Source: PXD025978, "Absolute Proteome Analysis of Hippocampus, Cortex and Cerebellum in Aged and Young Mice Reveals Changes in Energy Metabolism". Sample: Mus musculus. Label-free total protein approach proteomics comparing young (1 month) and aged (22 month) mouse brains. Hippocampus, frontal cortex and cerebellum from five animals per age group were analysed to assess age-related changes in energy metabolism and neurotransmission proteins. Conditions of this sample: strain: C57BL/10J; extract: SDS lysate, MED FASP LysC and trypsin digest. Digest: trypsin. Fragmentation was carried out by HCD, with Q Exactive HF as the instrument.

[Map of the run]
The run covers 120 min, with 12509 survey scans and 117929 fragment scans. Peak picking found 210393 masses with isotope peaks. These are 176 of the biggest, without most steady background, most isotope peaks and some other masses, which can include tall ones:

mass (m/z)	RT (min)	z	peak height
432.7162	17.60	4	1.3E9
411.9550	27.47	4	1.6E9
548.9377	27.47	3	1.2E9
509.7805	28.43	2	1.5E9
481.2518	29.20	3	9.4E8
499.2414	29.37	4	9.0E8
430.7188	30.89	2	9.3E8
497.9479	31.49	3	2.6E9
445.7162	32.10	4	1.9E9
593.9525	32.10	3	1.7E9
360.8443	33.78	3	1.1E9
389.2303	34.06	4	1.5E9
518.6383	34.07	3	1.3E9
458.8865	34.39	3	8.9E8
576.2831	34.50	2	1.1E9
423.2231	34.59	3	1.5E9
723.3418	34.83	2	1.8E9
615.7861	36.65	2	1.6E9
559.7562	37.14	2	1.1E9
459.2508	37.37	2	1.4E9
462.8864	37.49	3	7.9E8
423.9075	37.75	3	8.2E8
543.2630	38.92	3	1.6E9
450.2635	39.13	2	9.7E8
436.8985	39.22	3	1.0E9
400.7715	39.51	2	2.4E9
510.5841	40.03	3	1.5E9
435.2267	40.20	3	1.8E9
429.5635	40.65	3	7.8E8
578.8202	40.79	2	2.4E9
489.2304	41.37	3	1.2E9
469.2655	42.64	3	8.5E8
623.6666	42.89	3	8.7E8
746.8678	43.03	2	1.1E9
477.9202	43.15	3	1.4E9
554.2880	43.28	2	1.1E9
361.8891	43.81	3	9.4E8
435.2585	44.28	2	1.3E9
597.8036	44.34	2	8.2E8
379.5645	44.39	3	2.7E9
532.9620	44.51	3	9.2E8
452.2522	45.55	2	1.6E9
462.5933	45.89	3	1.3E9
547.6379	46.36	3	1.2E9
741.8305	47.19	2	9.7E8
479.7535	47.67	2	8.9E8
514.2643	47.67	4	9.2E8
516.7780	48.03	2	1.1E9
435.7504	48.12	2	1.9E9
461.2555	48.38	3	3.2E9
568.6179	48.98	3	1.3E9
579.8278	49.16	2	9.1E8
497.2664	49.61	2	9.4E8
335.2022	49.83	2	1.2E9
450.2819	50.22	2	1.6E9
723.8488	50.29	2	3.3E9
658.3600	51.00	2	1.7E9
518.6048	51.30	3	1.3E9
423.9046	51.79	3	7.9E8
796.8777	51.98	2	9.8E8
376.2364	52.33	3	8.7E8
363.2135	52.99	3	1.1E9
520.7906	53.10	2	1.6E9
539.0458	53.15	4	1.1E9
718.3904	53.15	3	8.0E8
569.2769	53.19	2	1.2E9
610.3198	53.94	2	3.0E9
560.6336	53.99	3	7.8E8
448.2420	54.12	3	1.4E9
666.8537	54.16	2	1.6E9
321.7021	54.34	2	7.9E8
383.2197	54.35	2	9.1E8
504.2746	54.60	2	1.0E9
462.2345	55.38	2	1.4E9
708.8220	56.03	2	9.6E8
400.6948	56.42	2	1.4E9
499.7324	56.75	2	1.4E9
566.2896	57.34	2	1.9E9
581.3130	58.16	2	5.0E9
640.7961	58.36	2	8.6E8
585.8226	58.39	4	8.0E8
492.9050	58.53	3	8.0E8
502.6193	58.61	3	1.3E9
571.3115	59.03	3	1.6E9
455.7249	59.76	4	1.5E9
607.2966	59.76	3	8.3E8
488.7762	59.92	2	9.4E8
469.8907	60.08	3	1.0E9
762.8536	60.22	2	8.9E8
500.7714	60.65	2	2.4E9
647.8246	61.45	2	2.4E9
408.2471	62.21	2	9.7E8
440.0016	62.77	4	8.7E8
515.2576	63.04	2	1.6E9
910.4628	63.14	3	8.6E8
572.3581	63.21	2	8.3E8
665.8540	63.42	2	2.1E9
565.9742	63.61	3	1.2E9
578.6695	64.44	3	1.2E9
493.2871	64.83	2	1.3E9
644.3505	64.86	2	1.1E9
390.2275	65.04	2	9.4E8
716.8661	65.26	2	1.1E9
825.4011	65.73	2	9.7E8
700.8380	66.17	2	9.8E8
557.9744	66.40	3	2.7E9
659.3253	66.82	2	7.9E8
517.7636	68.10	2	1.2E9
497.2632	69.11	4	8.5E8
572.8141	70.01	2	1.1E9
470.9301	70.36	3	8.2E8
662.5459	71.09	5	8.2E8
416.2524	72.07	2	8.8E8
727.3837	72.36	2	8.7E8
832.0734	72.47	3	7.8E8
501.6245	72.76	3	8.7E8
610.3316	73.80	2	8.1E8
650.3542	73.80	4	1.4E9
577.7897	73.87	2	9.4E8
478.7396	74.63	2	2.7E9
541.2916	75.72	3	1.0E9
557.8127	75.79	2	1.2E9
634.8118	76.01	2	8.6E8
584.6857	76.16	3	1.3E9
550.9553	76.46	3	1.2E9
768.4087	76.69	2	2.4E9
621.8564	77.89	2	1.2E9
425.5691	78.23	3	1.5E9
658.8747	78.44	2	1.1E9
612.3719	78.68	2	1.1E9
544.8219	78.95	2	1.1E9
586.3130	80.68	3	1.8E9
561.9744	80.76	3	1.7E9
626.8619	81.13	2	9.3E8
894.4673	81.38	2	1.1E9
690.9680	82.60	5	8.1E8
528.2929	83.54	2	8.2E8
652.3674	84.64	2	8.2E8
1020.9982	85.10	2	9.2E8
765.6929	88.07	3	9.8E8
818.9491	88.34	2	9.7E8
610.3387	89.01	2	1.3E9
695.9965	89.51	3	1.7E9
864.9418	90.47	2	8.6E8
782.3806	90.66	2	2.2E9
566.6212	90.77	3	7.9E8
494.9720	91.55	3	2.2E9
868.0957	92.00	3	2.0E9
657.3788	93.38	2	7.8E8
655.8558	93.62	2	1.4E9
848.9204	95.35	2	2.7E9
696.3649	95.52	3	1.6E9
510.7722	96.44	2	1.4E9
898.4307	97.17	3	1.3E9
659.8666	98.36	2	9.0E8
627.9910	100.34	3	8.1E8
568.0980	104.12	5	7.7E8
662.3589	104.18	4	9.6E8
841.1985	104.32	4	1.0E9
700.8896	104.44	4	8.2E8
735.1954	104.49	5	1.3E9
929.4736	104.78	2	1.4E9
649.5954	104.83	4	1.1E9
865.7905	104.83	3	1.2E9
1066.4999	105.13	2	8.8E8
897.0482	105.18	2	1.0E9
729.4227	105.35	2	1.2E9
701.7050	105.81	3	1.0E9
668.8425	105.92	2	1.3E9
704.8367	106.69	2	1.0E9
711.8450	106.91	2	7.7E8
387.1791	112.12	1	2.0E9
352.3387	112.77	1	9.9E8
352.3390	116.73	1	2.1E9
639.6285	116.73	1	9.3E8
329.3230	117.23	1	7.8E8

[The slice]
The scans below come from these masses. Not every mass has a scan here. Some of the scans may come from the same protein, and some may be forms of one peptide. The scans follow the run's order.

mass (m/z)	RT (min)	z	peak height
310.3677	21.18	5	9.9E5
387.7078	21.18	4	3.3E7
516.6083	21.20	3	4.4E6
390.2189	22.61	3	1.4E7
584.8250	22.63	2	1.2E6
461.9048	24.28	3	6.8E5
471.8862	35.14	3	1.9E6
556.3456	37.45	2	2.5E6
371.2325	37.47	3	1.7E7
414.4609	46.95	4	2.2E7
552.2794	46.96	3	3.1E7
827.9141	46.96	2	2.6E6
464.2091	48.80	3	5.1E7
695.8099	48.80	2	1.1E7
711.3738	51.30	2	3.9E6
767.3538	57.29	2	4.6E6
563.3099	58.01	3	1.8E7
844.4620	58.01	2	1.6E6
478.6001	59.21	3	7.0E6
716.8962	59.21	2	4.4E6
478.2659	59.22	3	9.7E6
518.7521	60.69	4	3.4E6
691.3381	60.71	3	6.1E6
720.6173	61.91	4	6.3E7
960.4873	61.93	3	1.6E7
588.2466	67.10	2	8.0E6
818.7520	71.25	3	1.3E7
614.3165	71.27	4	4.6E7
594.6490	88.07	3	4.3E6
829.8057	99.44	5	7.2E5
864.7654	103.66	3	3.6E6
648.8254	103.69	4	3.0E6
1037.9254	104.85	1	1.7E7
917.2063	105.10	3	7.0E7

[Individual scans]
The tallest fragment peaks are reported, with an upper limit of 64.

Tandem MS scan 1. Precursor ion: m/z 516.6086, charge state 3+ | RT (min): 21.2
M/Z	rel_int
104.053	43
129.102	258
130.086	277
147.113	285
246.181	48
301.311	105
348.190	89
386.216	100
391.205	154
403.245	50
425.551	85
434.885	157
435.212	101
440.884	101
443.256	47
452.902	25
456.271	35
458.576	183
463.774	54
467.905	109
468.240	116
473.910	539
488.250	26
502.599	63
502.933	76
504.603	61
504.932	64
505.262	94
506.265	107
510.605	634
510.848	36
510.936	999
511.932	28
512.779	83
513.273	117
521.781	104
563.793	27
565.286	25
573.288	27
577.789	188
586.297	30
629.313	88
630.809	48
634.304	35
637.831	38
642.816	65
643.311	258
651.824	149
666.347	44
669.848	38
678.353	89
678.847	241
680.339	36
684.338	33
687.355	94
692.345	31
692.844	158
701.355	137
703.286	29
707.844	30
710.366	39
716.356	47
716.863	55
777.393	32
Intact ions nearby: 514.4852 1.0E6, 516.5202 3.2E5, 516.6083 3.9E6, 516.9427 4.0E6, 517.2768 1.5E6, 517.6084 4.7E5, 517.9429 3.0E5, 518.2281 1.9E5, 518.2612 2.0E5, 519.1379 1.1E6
Labelled peaks: 510.936 prec-NH3+++, 510.605 prec-H2O+++, 147.113 y1, 130.086 y1-NH3, 129.102 y1-H2O, 643.311 b10-NH3++, 577.789 b9-NH3++, 692.844 b11-NH3++, 651.824 b10++, 701.355 b11++, 506.265 y4, 521.781 b8++, 386.216 b6++, 512.779 b8-H2O++, 642.816 b10-H2O++, 716.863 y11-NH3++ M+1, 403.245 b3, 246.181 y2, 716.356 y11-NH3++, 104.053 imm M, 777.393 y6, 692.345 b11-H2O++, 586.297 b9++, 573.288 y9++, 488.250 y4-H2O
Hits:
1. VFRPRDRDEMVK (0.99)

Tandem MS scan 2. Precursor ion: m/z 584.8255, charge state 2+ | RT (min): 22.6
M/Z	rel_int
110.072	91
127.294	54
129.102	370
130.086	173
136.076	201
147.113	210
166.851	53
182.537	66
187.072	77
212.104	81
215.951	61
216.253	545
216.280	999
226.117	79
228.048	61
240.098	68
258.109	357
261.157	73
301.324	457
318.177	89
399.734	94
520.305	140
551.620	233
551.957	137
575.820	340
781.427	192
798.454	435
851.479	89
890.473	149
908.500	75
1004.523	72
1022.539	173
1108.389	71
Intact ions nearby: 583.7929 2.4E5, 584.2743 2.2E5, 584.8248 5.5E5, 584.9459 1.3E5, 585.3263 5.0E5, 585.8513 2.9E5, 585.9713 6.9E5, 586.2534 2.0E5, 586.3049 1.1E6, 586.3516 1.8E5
Labelled peaks: 798.454 y7, 129.102 y1-H2O, 258.109 b3, 575.820 prec-H2O++, 147.113 y1, 781.427 y7-NH3, 130.086 y1-NH3, 1022.539 b10, 520.305 y10++, 399.734 y7++, 318.177 y3, 851.479 b8, 187.072 b2, 908.500 b9, 261.157 y2, 1004.523 b10-H2O, 240.098 b3-H2O
Hits:
1. EGALPRQVGNK (0.99)

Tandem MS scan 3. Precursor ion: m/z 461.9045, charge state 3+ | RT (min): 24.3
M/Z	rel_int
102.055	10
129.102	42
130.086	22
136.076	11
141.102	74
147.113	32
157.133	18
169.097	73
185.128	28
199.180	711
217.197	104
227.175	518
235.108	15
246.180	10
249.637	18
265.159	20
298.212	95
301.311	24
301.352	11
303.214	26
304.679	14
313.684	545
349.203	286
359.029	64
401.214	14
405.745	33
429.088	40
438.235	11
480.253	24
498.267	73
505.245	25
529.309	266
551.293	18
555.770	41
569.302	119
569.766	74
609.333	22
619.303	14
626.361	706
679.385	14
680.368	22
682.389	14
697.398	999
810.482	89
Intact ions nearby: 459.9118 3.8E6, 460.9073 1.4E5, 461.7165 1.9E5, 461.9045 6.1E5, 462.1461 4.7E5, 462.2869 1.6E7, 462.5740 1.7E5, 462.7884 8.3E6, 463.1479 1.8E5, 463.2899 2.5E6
Labelled peaks: 626.361 y6, 313.684 y6++, 129.102 y1-H2O, 147.113 y1, 130.086 y1-NH3, 609.333 y6-NH3, 304.679 y6-H2O++, 246.180 y2, 102.055 imm E
Hits:
1. SIGEIEEPPGEVK (0.65)
2. RRFQYEEEVK (0.05)
More than one sequence is compatible with the scan.

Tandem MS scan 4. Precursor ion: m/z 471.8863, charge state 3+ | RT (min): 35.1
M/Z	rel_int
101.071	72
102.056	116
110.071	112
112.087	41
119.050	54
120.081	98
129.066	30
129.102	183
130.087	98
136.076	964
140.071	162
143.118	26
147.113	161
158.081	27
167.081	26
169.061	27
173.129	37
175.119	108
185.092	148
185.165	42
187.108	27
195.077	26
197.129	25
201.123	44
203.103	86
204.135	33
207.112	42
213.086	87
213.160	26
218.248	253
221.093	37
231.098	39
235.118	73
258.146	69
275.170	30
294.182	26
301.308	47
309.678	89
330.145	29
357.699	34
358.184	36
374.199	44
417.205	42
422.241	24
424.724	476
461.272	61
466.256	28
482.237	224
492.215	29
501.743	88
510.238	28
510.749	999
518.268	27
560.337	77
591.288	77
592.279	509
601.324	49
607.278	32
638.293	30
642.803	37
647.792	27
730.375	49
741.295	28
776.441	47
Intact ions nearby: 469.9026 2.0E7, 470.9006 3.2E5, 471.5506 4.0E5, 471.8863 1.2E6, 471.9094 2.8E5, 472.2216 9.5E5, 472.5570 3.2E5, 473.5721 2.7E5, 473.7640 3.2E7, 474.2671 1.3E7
Labelled peaks: 510.749 y9++, 136.076 imm Y, 592.279 y10++, 424.724 y7++, 482.237 y8++, 102.056 a1, 175.119 y1, 309.678 y5++, 501.743 y9-H2O++, 213.086 b2-H2O, 203.103 a2, 601.324 y5-NH3, 374.199 y6++, 417.205 y3-NH3, 112.087 imm R-NH3, 231.098 b2, 642.803 y11++, 221.093 internal YG
Hits:
1. ETYGDTEAICRR (0.99)

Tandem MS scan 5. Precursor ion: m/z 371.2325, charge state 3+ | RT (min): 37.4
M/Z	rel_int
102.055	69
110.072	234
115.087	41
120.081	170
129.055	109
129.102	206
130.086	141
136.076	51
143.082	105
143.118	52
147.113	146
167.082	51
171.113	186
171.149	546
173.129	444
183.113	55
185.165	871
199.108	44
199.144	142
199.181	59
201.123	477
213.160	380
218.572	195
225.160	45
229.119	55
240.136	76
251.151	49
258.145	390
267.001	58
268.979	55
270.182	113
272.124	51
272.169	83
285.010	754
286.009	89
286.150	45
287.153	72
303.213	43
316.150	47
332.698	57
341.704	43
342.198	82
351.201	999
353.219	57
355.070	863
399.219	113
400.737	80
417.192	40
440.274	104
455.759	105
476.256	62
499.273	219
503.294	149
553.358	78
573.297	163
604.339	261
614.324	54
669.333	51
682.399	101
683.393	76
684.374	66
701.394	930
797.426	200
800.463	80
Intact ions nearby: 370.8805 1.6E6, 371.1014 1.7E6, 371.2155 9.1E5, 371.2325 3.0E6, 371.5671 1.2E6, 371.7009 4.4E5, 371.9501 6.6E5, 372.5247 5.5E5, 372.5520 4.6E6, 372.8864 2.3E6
Labelled peaks: 351.201 y6++, 701.394 y6, 185.165 a2, 258.145 y2-H2O, 213.160 b2, 604.339 y5, 129.102 y1-H2O, 503.294 y4, 147.113 y1, 130.086 y1-NH3, 342.198 y6-H2O++, 800.463 y7, 400.737 y7++, 102.055 imm E, 684.374 y6-NH3
Hits:
1. VIVVPTAREK (0.99)
Probable co-eluting peptide: LSLDELHRK, 3+, precursor 370.88. Ions: 201.123 b2, 303.213 y2, 440.274 y3, 553.358 y4, 682.399 y5, 797.426 y6

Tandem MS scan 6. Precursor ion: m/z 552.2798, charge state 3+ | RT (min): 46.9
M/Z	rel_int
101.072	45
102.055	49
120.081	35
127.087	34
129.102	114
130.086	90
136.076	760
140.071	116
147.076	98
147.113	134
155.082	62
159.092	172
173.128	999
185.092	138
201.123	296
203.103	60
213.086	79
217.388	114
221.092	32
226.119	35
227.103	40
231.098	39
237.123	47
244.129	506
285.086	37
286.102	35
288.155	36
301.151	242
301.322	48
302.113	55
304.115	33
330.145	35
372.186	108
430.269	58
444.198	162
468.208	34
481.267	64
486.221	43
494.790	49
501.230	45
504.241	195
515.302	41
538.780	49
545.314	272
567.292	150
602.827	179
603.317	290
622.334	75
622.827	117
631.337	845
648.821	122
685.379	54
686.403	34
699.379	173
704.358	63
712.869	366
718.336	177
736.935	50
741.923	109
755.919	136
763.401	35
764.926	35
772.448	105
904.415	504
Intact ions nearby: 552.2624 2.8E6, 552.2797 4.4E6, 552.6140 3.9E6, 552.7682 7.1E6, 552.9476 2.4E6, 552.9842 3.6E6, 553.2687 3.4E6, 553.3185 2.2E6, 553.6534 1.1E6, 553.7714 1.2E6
Against scan 4, the neutral mass is about 241.18 Da heavier. Recurring here: scan 4's b2. Shifted by that mass, divided by the ion's charge: that scan's y5++ to 430.269 (y7++ here), y6++ to 494.790 (y8++ here), y7++ to 545.314 (y9++ here), y8++ to 602.827 (y10++ here), y9++ to 631.337 (y11++ here).
Labelled peaks: 631.337 y11++, 136.076 imm Y, 712.869 y12++, 545.314 y9++, 602.827 y10++, 147.113 y1, 622.827 y11-NH3++, 129.102 y1-H2O, 130.086 y1-NH3, 213.086 b2-H2O, 622.334 y11-H2O++, 704.358 y12-NH3++, 203.103 a2, 430.269 y7++, 494.790 y8++, 102.055 a1, 231.098 b2
Hits:
1. ETYGDTEAICRRLK (0.99)

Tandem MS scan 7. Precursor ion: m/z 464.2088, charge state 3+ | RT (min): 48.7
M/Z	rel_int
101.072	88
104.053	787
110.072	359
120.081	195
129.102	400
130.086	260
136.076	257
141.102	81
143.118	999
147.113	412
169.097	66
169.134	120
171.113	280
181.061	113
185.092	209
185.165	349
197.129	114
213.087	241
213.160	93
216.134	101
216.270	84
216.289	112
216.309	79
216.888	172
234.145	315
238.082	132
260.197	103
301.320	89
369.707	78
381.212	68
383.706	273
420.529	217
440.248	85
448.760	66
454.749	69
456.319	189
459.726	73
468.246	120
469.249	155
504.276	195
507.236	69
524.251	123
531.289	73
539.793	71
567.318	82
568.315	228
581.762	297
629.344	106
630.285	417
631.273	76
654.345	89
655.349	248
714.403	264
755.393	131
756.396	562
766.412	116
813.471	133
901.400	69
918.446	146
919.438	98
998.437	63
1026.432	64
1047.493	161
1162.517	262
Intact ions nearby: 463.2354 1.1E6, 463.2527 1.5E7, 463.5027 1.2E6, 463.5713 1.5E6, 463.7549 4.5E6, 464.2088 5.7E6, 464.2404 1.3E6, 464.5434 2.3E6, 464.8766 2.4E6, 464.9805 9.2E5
Labelled peaks: 104.053 imm M, 630.285 y10++, 147.113 y1, 129.102 y1-H2O, 234.145 y2, 581.762 y9++, 1162.517 y9, 130.086 y1-NH3, 136.076 imm Y, 420.529 y10+++, 120.081 imm F, 1047.493 y8, 918.446 y7, 524.251 y8++, 216.134 y2-H2O, 459.726 y7++
Hits:
1. MPDESFRMYSK (0.99)

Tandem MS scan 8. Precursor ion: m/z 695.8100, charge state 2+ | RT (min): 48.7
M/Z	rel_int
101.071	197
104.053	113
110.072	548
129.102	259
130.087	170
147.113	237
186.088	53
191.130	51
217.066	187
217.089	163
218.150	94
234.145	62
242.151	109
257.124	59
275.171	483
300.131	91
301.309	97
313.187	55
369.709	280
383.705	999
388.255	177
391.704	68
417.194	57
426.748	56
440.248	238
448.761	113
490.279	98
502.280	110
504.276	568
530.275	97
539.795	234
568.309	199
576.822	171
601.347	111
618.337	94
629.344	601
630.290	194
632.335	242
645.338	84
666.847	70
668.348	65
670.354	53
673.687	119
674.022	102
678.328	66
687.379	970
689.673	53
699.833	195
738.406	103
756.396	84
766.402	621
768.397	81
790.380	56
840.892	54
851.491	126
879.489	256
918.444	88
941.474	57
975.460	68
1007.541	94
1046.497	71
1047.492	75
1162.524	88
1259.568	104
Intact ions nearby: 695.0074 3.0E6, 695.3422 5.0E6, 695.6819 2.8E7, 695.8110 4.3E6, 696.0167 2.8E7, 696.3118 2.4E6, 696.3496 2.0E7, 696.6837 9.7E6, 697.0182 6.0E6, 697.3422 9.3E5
The same neutral mass as scan 7, in a different charge state and at about the same time. Recurring here: that scan's y1, y2, y7, y8, y9 and y10++.
Labelled peaks: 129.102 y1-H2O, 147.113 y1, 630.290 y10++, 130.087 y1-NH3, 104.053 imm M, 1259.568 y10, 1162.524 y9, 918.444 y7, 1047.492 y8, 234.145 y2
Hits:
1. MPDESFRMYSK (0.90)

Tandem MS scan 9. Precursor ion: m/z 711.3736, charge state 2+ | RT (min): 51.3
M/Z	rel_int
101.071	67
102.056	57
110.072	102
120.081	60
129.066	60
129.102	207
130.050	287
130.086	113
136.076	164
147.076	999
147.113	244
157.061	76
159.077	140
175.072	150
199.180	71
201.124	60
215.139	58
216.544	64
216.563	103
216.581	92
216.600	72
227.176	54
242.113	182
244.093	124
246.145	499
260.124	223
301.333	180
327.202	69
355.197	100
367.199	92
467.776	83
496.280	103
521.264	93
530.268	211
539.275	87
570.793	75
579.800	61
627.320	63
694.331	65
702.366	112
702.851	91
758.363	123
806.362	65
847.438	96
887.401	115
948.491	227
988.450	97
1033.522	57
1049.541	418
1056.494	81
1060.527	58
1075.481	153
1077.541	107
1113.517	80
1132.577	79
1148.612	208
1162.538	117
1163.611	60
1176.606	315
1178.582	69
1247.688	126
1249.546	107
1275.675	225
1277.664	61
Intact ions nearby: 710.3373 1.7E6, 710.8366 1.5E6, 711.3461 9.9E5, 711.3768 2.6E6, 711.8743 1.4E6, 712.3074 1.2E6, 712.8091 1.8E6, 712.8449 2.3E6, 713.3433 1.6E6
Labelled peaks: 147.076 y1, 246.145 y2, 1049.541 y9, 1176.606 b11, 130.050 y1-NH3, 948.491 y8, 1275.675 b12, 260.124 b3, 530.268 b10-H2O++, 1148.612 a11, 242.113 b3-H2O, 159.077 b2, 702.366 prec-H2O++, 1077.541 b10, 355.197 b4-H2O, 847.438 y7, 539.275 b10++, 327.202 y3-H2O, 101.071 imm Q, 579.800 b11-H2O++, 129.066 y1-H2O, 201.124 internal TV, 215.139 internal TL
Hits:
1. TGTLTTNRMTVVQ (0.99)

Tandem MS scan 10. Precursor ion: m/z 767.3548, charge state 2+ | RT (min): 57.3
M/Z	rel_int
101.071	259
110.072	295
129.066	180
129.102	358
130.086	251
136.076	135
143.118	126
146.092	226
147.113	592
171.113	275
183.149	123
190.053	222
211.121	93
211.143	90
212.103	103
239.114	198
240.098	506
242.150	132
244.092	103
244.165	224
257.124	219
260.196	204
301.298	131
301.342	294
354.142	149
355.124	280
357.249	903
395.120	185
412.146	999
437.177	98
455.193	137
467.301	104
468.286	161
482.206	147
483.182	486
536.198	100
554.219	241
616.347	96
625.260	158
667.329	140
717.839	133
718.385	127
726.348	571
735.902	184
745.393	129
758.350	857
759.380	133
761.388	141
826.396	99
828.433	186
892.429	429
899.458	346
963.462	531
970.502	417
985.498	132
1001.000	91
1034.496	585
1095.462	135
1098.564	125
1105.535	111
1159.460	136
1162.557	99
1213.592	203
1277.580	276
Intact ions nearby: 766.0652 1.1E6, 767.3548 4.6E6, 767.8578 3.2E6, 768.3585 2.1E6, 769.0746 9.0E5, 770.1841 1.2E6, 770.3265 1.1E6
Labelled peaks: 412.146 b4-NH3, 357.249 y3, 758.350 prec-H2O++, 147.113 y1, 1034.496 y9, 963.462 y8, 240.098 b2-NH3, 483.182 b5-NH3, 892.429 y7, 970.502 y9-CH4SO, 129.102 y1-H2O, 899.458 y8-CH4SO, 355.124 b3-NH3, 1277.580 y12, 101.071 a1, 130.086 y1-NH3, 554.219 b6-NH3, 257.124 b2, 260.196 y2, 1213.592 y12-CH4SO, 239.114 b2-H2O, 129.066 internal GA, 625.260 b7-NH3, 354.142 b3-H2O, 745.393 y6, 1098.564 y11-CH4SO, 183.149 internal PL-CO, 1105.535 y10, 244.092 internal QD, 1162.557 y11, 616.347 y5, 211.143 internal PL
Hits:
1. QQDGAAAM(+15.99)EMQPLK (0.95)

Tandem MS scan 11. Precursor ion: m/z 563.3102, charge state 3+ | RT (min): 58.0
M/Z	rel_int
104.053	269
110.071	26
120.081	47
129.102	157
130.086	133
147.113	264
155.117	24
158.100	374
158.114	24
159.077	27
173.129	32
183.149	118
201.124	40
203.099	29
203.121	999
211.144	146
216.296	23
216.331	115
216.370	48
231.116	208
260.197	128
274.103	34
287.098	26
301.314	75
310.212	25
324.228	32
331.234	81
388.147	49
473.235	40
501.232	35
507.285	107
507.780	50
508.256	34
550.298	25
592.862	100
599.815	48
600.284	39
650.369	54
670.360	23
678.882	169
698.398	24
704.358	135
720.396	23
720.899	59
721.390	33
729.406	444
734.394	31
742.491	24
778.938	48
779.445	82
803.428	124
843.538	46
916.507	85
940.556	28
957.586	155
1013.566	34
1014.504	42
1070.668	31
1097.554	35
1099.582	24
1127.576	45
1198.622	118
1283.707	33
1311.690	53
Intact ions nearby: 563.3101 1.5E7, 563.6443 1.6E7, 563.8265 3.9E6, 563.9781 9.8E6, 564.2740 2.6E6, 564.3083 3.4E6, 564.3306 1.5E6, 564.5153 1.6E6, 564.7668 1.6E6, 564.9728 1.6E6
Labelled peaks: 203.121 a2, 729.406 y14++, 104.053 imm M, 147.113 y1, 231.116 b2, 678.882 y13++, 129.102 y1-H2O, 957.586 y9, 130.086 y1-NH3, 260.197 y2, 592.862 y11++, 779.445 y15++ M+1, 331.234 y3, 720.899 y14-NH3++, 650.369 y12++, 388.147 internal TGDN, 778.938 y15++, 843.538 y8, 201.124 internal VT, 274.103 internal TGD, 173.129 internal VT-CO, 1070.668 y10, 940.556 y9-NH3, 159.077 internal TG, 287.098 internal GDN, 742.491 y7, 720.396 y14-H2O++
Hits:
1. MVTGDNINTARAIAIK (0.99)
Probable co-eluting peptide: LPLVSVNQEK, 2+, precursor 563.83. Ions: 211.144 b2, 324.228 b3, 704.358 y6, 803.428 y7, 916.507 y8, 1013.566 y9

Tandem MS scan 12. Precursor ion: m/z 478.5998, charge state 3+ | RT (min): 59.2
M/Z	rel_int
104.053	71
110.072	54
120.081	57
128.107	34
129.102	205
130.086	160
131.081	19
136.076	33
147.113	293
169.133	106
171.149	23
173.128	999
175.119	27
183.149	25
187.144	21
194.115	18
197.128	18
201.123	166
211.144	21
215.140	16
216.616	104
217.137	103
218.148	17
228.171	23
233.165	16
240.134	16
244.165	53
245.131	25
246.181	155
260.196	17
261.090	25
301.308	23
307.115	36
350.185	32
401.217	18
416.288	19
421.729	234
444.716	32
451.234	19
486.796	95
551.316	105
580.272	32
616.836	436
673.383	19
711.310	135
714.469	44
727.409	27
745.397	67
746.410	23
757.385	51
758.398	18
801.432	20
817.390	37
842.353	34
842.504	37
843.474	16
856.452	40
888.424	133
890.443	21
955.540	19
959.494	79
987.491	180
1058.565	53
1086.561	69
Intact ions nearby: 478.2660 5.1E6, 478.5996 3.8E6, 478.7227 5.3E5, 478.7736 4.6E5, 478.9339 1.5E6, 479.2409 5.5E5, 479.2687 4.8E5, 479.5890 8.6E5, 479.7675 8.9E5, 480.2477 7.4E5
Labelled peaks: 173.128 y3++, 616.836 y11++, 147.113 y1, 129.102 y1-H2O, 201.123 b2, 130.086 y1-NH3, 246.181 y2, 551.316 y10++, 217.137 internal LM-CO, 486.796 y9++, 104.053 imm M, 261.090 internal ME, 245.131 internal LM, 228.171 y2-H2O, 416.288 y4, 673.383 y12++
Hits:
1. SLMELRGTEAVVK via the M+1 peak (0.99)

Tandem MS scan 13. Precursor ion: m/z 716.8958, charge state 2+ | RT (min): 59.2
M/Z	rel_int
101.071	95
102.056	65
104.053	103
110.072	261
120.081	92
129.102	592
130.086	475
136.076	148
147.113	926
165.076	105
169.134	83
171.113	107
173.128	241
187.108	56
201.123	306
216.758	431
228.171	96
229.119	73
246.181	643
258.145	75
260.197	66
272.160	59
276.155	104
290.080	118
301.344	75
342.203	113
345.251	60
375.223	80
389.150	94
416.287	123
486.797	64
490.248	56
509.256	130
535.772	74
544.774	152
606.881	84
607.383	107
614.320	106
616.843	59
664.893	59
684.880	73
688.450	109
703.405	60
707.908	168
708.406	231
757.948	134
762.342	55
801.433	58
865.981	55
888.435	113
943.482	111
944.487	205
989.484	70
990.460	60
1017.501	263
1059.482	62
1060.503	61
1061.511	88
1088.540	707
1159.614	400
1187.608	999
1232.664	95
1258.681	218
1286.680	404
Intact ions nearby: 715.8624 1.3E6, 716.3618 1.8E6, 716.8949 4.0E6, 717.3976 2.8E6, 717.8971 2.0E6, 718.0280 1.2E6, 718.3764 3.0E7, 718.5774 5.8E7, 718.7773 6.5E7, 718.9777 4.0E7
Labelled peaks: 1187.608 b11, 147.113 y1, 1088.540 b10, 246.181 y2, 129.102 y1-H2O, 130.086 y1-NH3, 1286.680 b12, 1159.614 a11, 201.123 b2, 1017.501 b9, 173.128 a2, 1258.681 a12, 544.774 b10++, 509.256 b9++, 416.287 y4, 171.113 internal AV, 104.053 imm M, 228.171 y2-H2O, 1232.664 y11, 535.772 b10-H2O++, 102.056 imm E, 486.797 y9++, 345.251 y3, 703.405 y7, 616.843 y11++
Hits:
1. SLMELRGTEAVVK (0.98)

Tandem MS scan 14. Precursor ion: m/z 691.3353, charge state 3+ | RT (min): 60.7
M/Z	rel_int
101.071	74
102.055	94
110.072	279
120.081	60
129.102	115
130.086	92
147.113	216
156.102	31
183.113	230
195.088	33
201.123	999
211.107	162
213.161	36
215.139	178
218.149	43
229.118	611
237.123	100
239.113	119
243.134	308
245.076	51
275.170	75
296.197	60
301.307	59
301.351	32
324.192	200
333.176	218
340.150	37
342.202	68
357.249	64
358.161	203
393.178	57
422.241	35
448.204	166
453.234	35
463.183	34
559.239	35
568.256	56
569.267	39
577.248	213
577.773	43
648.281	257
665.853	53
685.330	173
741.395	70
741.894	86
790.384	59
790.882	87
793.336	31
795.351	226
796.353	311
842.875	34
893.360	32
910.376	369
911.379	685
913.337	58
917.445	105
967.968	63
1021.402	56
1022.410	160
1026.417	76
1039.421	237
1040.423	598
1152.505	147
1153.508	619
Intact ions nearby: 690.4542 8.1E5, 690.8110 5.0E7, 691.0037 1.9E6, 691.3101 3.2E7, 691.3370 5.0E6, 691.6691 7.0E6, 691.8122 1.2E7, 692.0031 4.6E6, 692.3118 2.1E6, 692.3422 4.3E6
Labelled peaks: 201.123 y2-NH3, 110.072 imm H, 147.113 y1, 685.330 prec-H2O+++, 239.113 b2, 129.102 y1-H2O, 917.445 y18++, 102.055 imm E, 130.086 y1-NH3, 275.170 y3, 967.968 y19++, 665.853 y13++, 218.149 y2, 842.875 b16++, 793.336 b15++
Hits:
1. HTSETADALCPRCAEVIGAK (0.90)
Probable co-eluting peptide: EVLEDFAEDGEK, 2+, precursor 690.81. Ions: 229.118 b2, 333.176 y3, 342.202 b3, 448.204 y4, 577.248 y5, 648.281 y6, 795.351 y7, 910.376 y8, 1039.421 y9, 1152.505 y10

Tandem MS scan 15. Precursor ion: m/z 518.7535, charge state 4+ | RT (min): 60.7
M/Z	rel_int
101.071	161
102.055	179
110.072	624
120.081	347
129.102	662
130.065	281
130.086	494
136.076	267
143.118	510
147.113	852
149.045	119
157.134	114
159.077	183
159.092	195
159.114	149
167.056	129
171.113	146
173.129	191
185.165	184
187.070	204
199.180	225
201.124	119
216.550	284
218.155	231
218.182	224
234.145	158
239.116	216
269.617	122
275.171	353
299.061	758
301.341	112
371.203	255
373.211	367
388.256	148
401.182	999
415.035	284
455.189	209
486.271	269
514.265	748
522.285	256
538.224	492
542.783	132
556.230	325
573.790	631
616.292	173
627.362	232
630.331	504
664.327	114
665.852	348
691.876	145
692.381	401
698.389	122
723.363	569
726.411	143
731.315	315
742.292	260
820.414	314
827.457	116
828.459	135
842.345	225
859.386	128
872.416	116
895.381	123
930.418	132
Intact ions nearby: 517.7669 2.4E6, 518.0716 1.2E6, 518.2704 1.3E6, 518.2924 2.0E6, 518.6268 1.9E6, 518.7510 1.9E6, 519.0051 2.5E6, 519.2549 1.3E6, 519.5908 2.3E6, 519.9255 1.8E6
Same neutral mass as scan 14, at another charge and at about the same time. The peaks in common include that scan's b2, y1, y3 and y13++.
Labelled peaks: 147.113 y1, 129.102 y1-H2O, 573.790 y11++, 110.072 imm H, 723.363 y14++, 630.331 y12++, 130.086 y1-NH3, 538.224 b5-H2O, 275.171 y3, 665.852 y13++, 556.230 b5, 742.292 b7, 522.285 y10++, 239.116 b2, 455.189 b4, 102.055 imm E, 388.256 y4, 269.617 b5-H2O++, 201.124 y2-NH3
Hits:
1. HTSETADALCPRCAEVIGAK (0.99)

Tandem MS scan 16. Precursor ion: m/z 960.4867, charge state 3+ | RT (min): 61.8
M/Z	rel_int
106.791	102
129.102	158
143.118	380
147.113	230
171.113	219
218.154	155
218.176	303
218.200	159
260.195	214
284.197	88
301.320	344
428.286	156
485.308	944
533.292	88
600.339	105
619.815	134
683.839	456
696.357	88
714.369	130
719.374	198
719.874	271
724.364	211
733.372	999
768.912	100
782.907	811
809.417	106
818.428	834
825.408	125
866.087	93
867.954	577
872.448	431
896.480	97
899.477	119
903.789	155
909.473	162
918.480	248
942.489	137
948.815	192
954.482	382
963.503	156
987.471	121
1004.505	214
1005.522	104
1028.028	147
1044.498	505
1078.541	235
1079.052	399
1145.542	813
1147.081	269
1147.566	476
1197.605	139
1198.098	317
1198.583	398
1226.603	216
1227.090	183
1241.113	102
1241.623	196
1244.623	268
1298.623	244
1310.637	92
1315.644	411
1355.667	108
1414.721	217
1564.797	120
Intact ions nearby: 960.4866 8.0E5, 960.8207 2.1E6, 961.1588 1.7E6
Labelled peaks: 733.372 b13++, 485.308 y5, 818.428 b15++, 1145.542 y12, 782.907 b14++, 867.954 b16++, 1044.498 y11, 683.839 b12++, 872.448 y9, 1315.644 y14, 954.482 prec-H2O+++, 143.118 a2, 1198.098 y23++ M+1, 1147.081 y22++, 1244.623 y13, 918.480 b17++, 1298.623 y25++, 1078.541 y21++, 147.113 y1, 171.113 b2, 1414.721 y15, 1226.603 b24++, 260.195 y2, 1004.505 b19++, 724.364 b7, 1241.623 y24++ M+1, 909.473 b17-H2O++, 129.102 y1-H2O, 428.286 y4, 963.503 y19++, 903.789 y26+++, 1028.028 y20++, 1197.605 y23++, 619.815 b11++, 714.369 y7, 825.408 b8, 987.471 y10, 1564.797 b14, 899.477 y18++, 809.417 b15-H2O++, 600.339 y6, 1241.113 y24++, 866.087 y25+++, 1310.637 b26++, 284.197 b3, 696.357 y7-H2O
Hits:
1. GIIDSTHTEQRQVVAVTGDGTNDGPALK (0.99)

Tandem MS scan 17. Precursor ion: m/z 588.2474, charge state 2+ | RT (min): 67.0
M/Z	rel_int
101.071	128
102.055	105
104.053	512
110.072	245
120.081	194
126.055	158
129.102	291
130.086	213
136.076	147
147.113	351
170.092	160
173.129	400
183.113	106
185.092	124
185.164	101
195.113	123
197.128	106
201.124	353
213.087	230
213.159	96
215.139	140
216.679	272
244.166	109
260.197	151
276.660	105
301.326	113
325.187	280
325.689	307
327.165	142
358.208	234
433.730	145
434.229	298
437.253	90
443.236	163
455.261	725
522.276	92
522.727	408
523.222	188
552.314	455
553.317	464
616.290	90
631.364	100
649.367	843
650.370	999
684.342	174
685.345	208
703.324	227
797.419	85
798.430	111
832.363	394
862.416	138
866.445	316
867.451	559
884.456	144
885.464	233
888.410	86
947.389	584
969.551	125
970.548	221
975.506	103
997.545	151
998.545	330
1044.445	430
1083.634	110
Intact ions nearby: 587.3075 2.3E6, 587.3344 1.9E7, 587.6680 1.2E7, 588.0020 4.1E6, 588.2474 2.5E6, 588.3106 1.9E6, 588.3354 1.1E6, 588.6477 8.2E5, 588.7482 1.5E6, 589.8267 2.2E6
Against scan 7, the neutral mass is about 215.12 Da lighter. Shifted by that mass, divided by the ion's charge: that scan's y7 to 703.324 (y5 here), y8 to 832.363 (y6 here), y9 to 947.389 (y7 here), y10++ to 522.727 (y8++ here).
Labelled peaks: 947.389 y7, 104.053 imm M, 1044.445 y8, 522.727 y8++, 832.363 y6, 703.324 y5, 120.081 imm F, 136.076 imm Y, 102.055 imm E, 616.290 y4
Hits:
1. MPDESFRMY (0.99)

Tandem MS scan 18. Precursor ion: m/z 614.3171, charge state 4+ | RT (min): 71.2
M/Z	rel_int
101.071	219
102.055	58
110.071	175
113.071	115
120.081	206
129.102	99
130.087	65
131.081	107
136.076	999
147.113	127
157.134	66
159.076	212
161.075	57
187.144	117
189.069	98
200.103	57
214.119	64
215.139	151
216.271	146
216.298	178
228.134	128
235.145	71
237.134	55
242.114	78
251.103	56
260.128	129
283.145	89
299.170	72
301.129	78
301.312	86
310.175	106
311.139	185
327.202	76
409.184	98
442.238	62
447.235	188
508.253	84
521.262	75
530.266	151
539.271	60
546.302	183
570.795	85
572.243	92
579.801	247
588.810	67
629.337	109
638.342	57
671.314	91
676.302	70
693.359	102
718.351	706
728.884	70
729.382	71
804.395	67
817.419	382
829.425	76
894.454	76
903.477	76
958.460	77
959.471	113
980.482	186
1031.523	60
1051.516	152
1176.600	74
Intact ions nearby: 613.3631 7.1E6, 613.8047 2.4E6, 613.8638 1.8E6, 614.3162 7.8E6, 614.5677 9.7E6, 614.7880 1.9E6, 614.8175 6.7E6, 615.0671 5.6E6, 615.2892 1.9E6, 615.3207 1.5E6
Compared with scan 9, the neutral mass is about 1032.51 Da heavier. The peaks in common include scan 9's b2, b3, b10++ and b11.
Labelled peaks: 136.076 imm Y, 718.351 y6, 817.419 y7, 579.801 b11-H2O++, 101.071 imm Q, 159.076 b2, 447.235 y3, 980.482 y8, 546.302 y4, 110.071 imm H, 1051.516 y9, 530.266 b10-H2O++, 215.139 internal TL, 260.128 b3, 228.134 internal VQ, 147.113 y1, 187.144 internal TL-CO, 959.471 b9-NH3, 629.337 b12-H2O++, 131.081 a2, 310.175 y2, 693.359 b13-H2O++, 129.102 y1-H2O, 409.184 internal GDVH, 301.129 internal HY, 242.114 b3-H2O, 327.202 internal VVQ, 1176.600 b11, 299.170 internal VQA, 729.382 b14-NH3++, 728.884 b14-H2O++, 588.810 b11++, 130.087 y1-NH3, 539.271 b10++, 638.342 b12++, 200.103 internal QA, 237.134 internal VH
Hits:
1. TGTLTTNRMTVVQAYVGDVHYK (0.99)

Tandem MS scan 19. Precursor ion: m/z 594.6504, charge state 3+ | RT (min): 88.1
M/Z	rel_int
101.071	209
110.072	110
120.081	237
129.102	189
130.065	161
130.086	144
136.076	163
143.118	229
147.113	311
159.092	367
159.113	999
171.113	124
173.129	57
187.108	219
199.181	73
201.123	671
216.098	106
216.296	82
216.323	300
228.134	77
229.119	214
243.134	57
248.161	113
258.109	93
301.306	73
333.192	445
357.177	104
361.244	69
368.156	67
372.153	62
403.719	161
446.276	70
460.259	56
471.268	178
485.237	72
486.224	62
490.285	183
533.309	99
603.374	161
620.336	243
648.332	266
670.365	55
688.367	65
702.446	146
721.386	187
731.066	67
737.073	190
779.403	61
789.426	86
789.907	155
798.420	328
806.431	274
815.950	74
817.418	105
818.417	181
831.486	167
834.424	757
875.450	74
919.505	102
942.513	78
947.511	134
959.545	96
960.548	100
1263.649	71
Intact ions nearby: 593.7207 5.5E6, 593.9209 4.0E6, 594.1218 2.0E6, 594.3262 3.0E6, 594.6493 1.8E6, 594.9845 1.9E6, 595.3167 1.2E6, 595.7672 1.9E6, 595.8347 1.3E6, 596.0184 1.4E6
Labelled peaks: 159.113 a2, 834.424 b7, 201.123 internal SI, 333.192 y2, 159.092 imm W, 798.420 y13++, 147.113 y1, 806.431 a7, 620.336 y5, 120.081 imm F, 187.108 b2, 129.102 y1-H2O, 721.386 y6, 818.417 b14++, 789.907 y13-NH3++, 130.086 y1-NH3, 947.511 b8, 216.098 internal NT, 817.418 y7-H2O, 533.309 y4, 228.134 internal IN, 446.276 y3, 173.129 internal SI-CO
Hits:
1. SVFRTGWINTSSIWK (0.99)
Probable co-eluting peptide: DLQEVIELTK, 2+, precursor 594.33. Ions: 229.119 b2, 248.161 y2, 357.177 b3, 361.244 y3, 490.285 y4, 603.374 y5, 831.486 y7, 959.545 y8

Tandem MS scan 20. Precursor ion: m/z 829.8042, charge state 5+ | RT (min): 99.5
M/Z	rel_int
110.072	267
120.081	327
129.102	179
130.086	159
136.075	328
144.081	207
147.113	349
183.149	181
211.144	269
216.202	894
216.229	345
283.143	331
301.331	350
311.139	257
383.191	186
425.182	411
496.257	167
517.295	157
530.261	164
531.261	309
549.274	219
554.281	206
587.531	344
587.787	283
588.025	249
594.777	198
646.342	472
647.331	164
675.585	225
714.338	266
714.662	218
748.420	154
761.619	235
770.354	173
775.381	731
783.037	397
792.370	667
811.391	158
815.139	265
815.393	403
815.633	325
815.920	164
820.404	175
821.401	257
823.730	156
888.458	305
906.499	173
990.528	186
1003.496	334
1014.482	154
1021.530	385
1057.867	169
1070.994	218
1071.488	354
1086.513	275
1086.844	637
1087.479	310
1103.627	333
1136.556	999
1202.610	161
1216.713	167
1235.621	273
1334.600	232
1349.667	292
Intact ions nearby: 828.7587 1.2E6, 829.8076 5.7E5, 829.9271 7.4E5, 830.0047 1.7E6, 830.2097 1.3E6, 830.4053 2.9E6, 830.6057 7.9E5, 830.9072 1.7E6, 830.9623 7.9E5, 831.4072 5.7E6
Labelled peaks: 775.381 y7, 792.370 b20+++, 1086.844 b28+++ M+1, 646.342 y6, 1071.488 b18++ M+1, 147.113 y1, 1003.496 y9, 120.081 imm F, 888.458 y8, 1349.667 b23++, 1086.513 b28+++, 110.072 imm H, 714.338 b18+++, 1334.600 y12, 1070.994 b18++, 554.281 internal PLIDD, 129.102 y1-H2O, 820.404 y15-H2O++, 130.086 y1-NH3, 517.295 y5, 1014.482 b26+++
Hits:
1. TSIHNFMAHPEFRIEDSQPHIPLIDDTDLEEDAALK (0.90)

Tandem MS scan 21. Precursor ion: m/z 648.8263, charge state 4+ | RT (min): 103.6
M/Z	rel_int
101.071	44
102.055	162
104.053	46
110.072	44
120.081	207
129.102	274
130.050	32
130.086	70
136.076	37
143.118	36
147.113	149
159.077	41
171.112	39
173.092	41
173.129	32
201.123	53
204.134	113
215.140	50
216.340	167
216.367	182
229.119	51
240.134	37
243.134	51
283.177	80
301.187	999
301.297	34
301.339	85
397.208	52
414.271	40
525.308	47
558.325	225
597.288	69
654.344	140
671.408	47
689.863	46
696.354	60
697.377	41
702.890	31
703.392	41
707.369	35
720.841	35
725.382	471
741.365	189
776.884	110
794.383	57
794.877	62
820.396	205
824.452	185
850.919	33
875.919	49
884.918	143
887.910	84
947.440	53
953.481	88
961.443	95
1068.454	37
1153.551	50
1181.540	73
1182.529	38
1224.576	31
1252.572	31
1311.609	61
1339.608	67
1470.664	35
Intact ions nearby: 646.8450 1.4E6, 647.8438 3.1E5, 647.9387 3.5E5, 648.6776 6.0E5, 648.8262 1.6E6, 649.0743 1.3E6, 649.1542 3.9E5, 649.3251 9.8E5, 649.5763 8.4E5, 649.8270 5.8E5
Labelled peaks: 301.187 y3, 725.382 b7, 129.102 y1-H2O, 558.325 y6, 120.081 imm F, 820.396 y16++, 741.365 y14++, 824.452 b8, 102.055 imm E, 147.113 y1, 884.918 y17++, 654.344 b6, 204.134 y2, 776.884 y15++, 961.443 b18++, 887.910 b17++, 283.177 b3, 130.086 y1-NH3, 597.288 internal PGLEEA, 201.123 internal SI, 397.208 internal PGLE, 229.119 internal VE, 243.134 internal LE, 215.140 internal LE-CO, 875.919 y17-H2O++, 671.408 y7, 525.308 b5, 104.053 imm M, 689.863 y13++, 159.077 internal SA, 414.271 y4, 171.112 internal GL, 143.118 internal GL-CO, 707.369 b7-H2O, 173.129 internal SI-CO
Hits:
1. KPGLEEAVESACAMRDSFLGSIPGK (0.99)

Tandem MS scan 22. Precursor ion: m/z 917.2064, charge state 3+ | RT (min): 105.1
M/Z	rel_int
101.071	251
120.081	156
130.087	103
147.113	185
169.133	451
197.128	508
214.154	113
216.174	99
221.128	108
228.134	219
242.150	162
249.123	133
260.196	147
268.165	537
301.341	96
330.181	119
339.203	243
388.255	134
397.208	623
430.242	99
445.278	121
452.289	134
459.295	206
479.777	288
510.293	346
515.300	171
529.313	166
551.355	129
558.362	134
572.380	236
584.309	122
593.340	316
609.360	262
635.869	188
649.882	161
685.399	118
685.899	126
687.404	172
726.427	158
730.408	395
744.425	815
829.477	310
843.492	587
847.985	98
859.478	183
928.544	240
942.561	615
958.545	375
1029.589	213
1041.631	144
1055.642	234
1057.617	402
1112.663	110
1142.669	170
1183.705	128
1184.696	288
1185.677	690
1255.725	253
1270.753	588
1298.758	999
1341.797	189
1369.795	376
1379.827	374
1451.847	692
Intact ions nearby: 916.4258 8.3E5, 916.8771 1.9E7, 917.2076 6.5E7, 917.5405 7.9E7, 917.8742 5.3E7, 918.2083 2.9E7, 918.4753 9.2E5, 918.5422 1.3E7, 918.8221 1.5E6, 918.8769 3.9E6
Labelled peaks: 1298.758 b12, 744.425 y7, 1451.847 y14, 1185.677 b11, 397.208 internal PVAE, 942.561 y9, 843.492 y8, 268.165 internal PVA, 197.128 internal PV, 169.133 internal PV-CO, 1057.617 b10, 958.545 b9, 510.293 internal PVAEI, 593.340 b11++, 479.777 b9++, 1184.696 y11, 609.360 internal PVAEIV, 1255.725 y12, 101.071 imm Q, 339.203 internal QIP, 572.380 y5, 1055.642 y10, 228.134 internal QV, 459.295 y4, 147.113 y1, 859.478 b8, 687.404 y6, 529.313 b10++, 242.150 internal QI, 649.882 b12++, 726.427 y14++, 120.081 imm F, 260.196 y2, 388.255 y3, 249.123 b2, 330.181 b3-H2O, 214.154 internal QI-CO, 221.128 a2, 130.087 y1-NH3, 430.242 b8++, 847.985 b16++
Hits:
1. FTVVRAGQVVQIPVAEIVVGDIAQIK (0.99)

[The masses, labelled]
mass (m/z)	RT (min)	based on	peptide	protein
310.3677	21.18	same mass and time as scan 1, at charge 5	VFRPRDRDEMVK	Atp2b2
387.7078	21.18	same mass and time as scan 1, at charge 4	VFRPRDRDEMVK	Atp2b2
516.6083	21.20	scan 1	VFRPRDRDEMVK	Atp2b2
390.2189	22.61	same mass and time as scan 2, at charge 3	EGALPRQVGNK	Atp2b2
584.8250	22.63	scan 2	EGALPRQVGNK	Atp2b2
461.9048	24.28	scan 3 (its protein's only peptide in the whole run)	SIGEIEEPPGEVK (uncertain)	Crybg3 (or a close relative), if the peptide is right (rests on one peptide)
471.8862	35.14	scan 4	ETYGDTEAICRR	Atp2b2
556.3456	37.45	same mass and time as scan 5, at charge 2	VIVVPTAREK	Iars2
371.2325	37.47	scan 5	VIVVPTAREK	Iars2
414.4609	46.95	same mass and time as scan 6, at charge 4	ETYGDTEAICRRLK	Atp2b2
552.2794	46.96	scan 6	ETYGDTEAICRRLK	Atp2b2
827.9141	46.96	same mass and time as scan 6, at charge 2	ETYGDTEAICRRLK	Atp2b2
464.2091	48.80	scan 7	MPDESFRMYSK	Atp2b2
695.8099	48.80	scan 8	MPDESFRMYSK	Atp2b2
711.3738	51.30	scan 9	TGTLTTNRMTVVQ	Atp2b2
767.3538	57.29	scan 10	QQDGAAAM(+15.99)EMQPLK	Atp2b2
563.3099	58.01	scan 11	MVTGDNINTARAIAIK	Atp2b2
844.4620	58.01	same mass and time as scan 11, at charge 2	MVTGDNINTARAIAIK	Atp2b2
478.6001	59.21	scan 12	SLMELRGTEAVVK via the M+1 peak	Atp2b2
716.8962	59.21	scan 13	SLMELRGTEAVVK	Atp2b2
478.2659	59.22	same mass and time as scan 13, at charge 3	SLMELRGTEAVVK	Atp2b2
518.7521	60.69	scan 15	HTSETADALCPRCAEVIGAK	Iars2
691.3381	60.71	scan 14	HTSETADALCPRCAEVIGAK	Iars2
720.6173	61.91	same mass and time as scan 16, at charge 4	GIIDSTHTEQRQVVAVTGDGTNDGPALK	Atp2b2
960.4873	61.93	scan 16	GIIDSTHTEQRQVVAVTGDGTNDGPALK	Atp2b2
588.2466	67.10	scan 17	MPDESFRMY	Atp2b2
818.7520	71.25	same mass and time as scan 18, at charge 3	TGTLTTNRMTVVQAYVGDVHYK	Atp2b2
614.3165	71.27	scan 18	TGTLTTNRMTVVQAYVGDVHYK	Atp2b2
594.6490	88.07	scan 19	SVFRTGWINTSSIWK	Iars2
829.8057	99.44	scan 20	TSIHNFMAHPEFRIEDSQPHIPLIDDTDLEEDAALK	Atp2b2
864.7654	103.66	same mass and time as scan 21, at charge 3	KPGLEEAVESACAMRDSFLGSIPGK	Iars2
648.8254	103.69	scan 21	KPGLEEAVESACAMRDSFLGSIPGK	Iars2
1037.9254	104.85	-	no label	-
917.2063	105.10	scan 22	FTVVRAGQVVQIPVAEIVVGDIAQIK	Atp2b2

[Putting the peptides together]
- Scans 1, 2, 4, 6, 7, 8, 9, 10, 11, 12, 13, 16, 17, 18, 20 and 22: 14 peptides of Plasma membrane calcium-transporting ATPase 2 (Atp2b2, Q9R0K7). These scans cover residues 33-45, 48-61, 192-217, 305-318, 456-477, 513-523, 570-580, 602-613, 684-699, 757-784 and 1117-1152 of its 1198 residues.
- Scans 5, 14, 15, 19 and 21: 4 peptides of Isoleucine--tRNA ligase, mitochondrial (Iars2, Q8BIJ6). These scans cover residues 857-896, 977-986 and 993-1012 of its 1012 residues.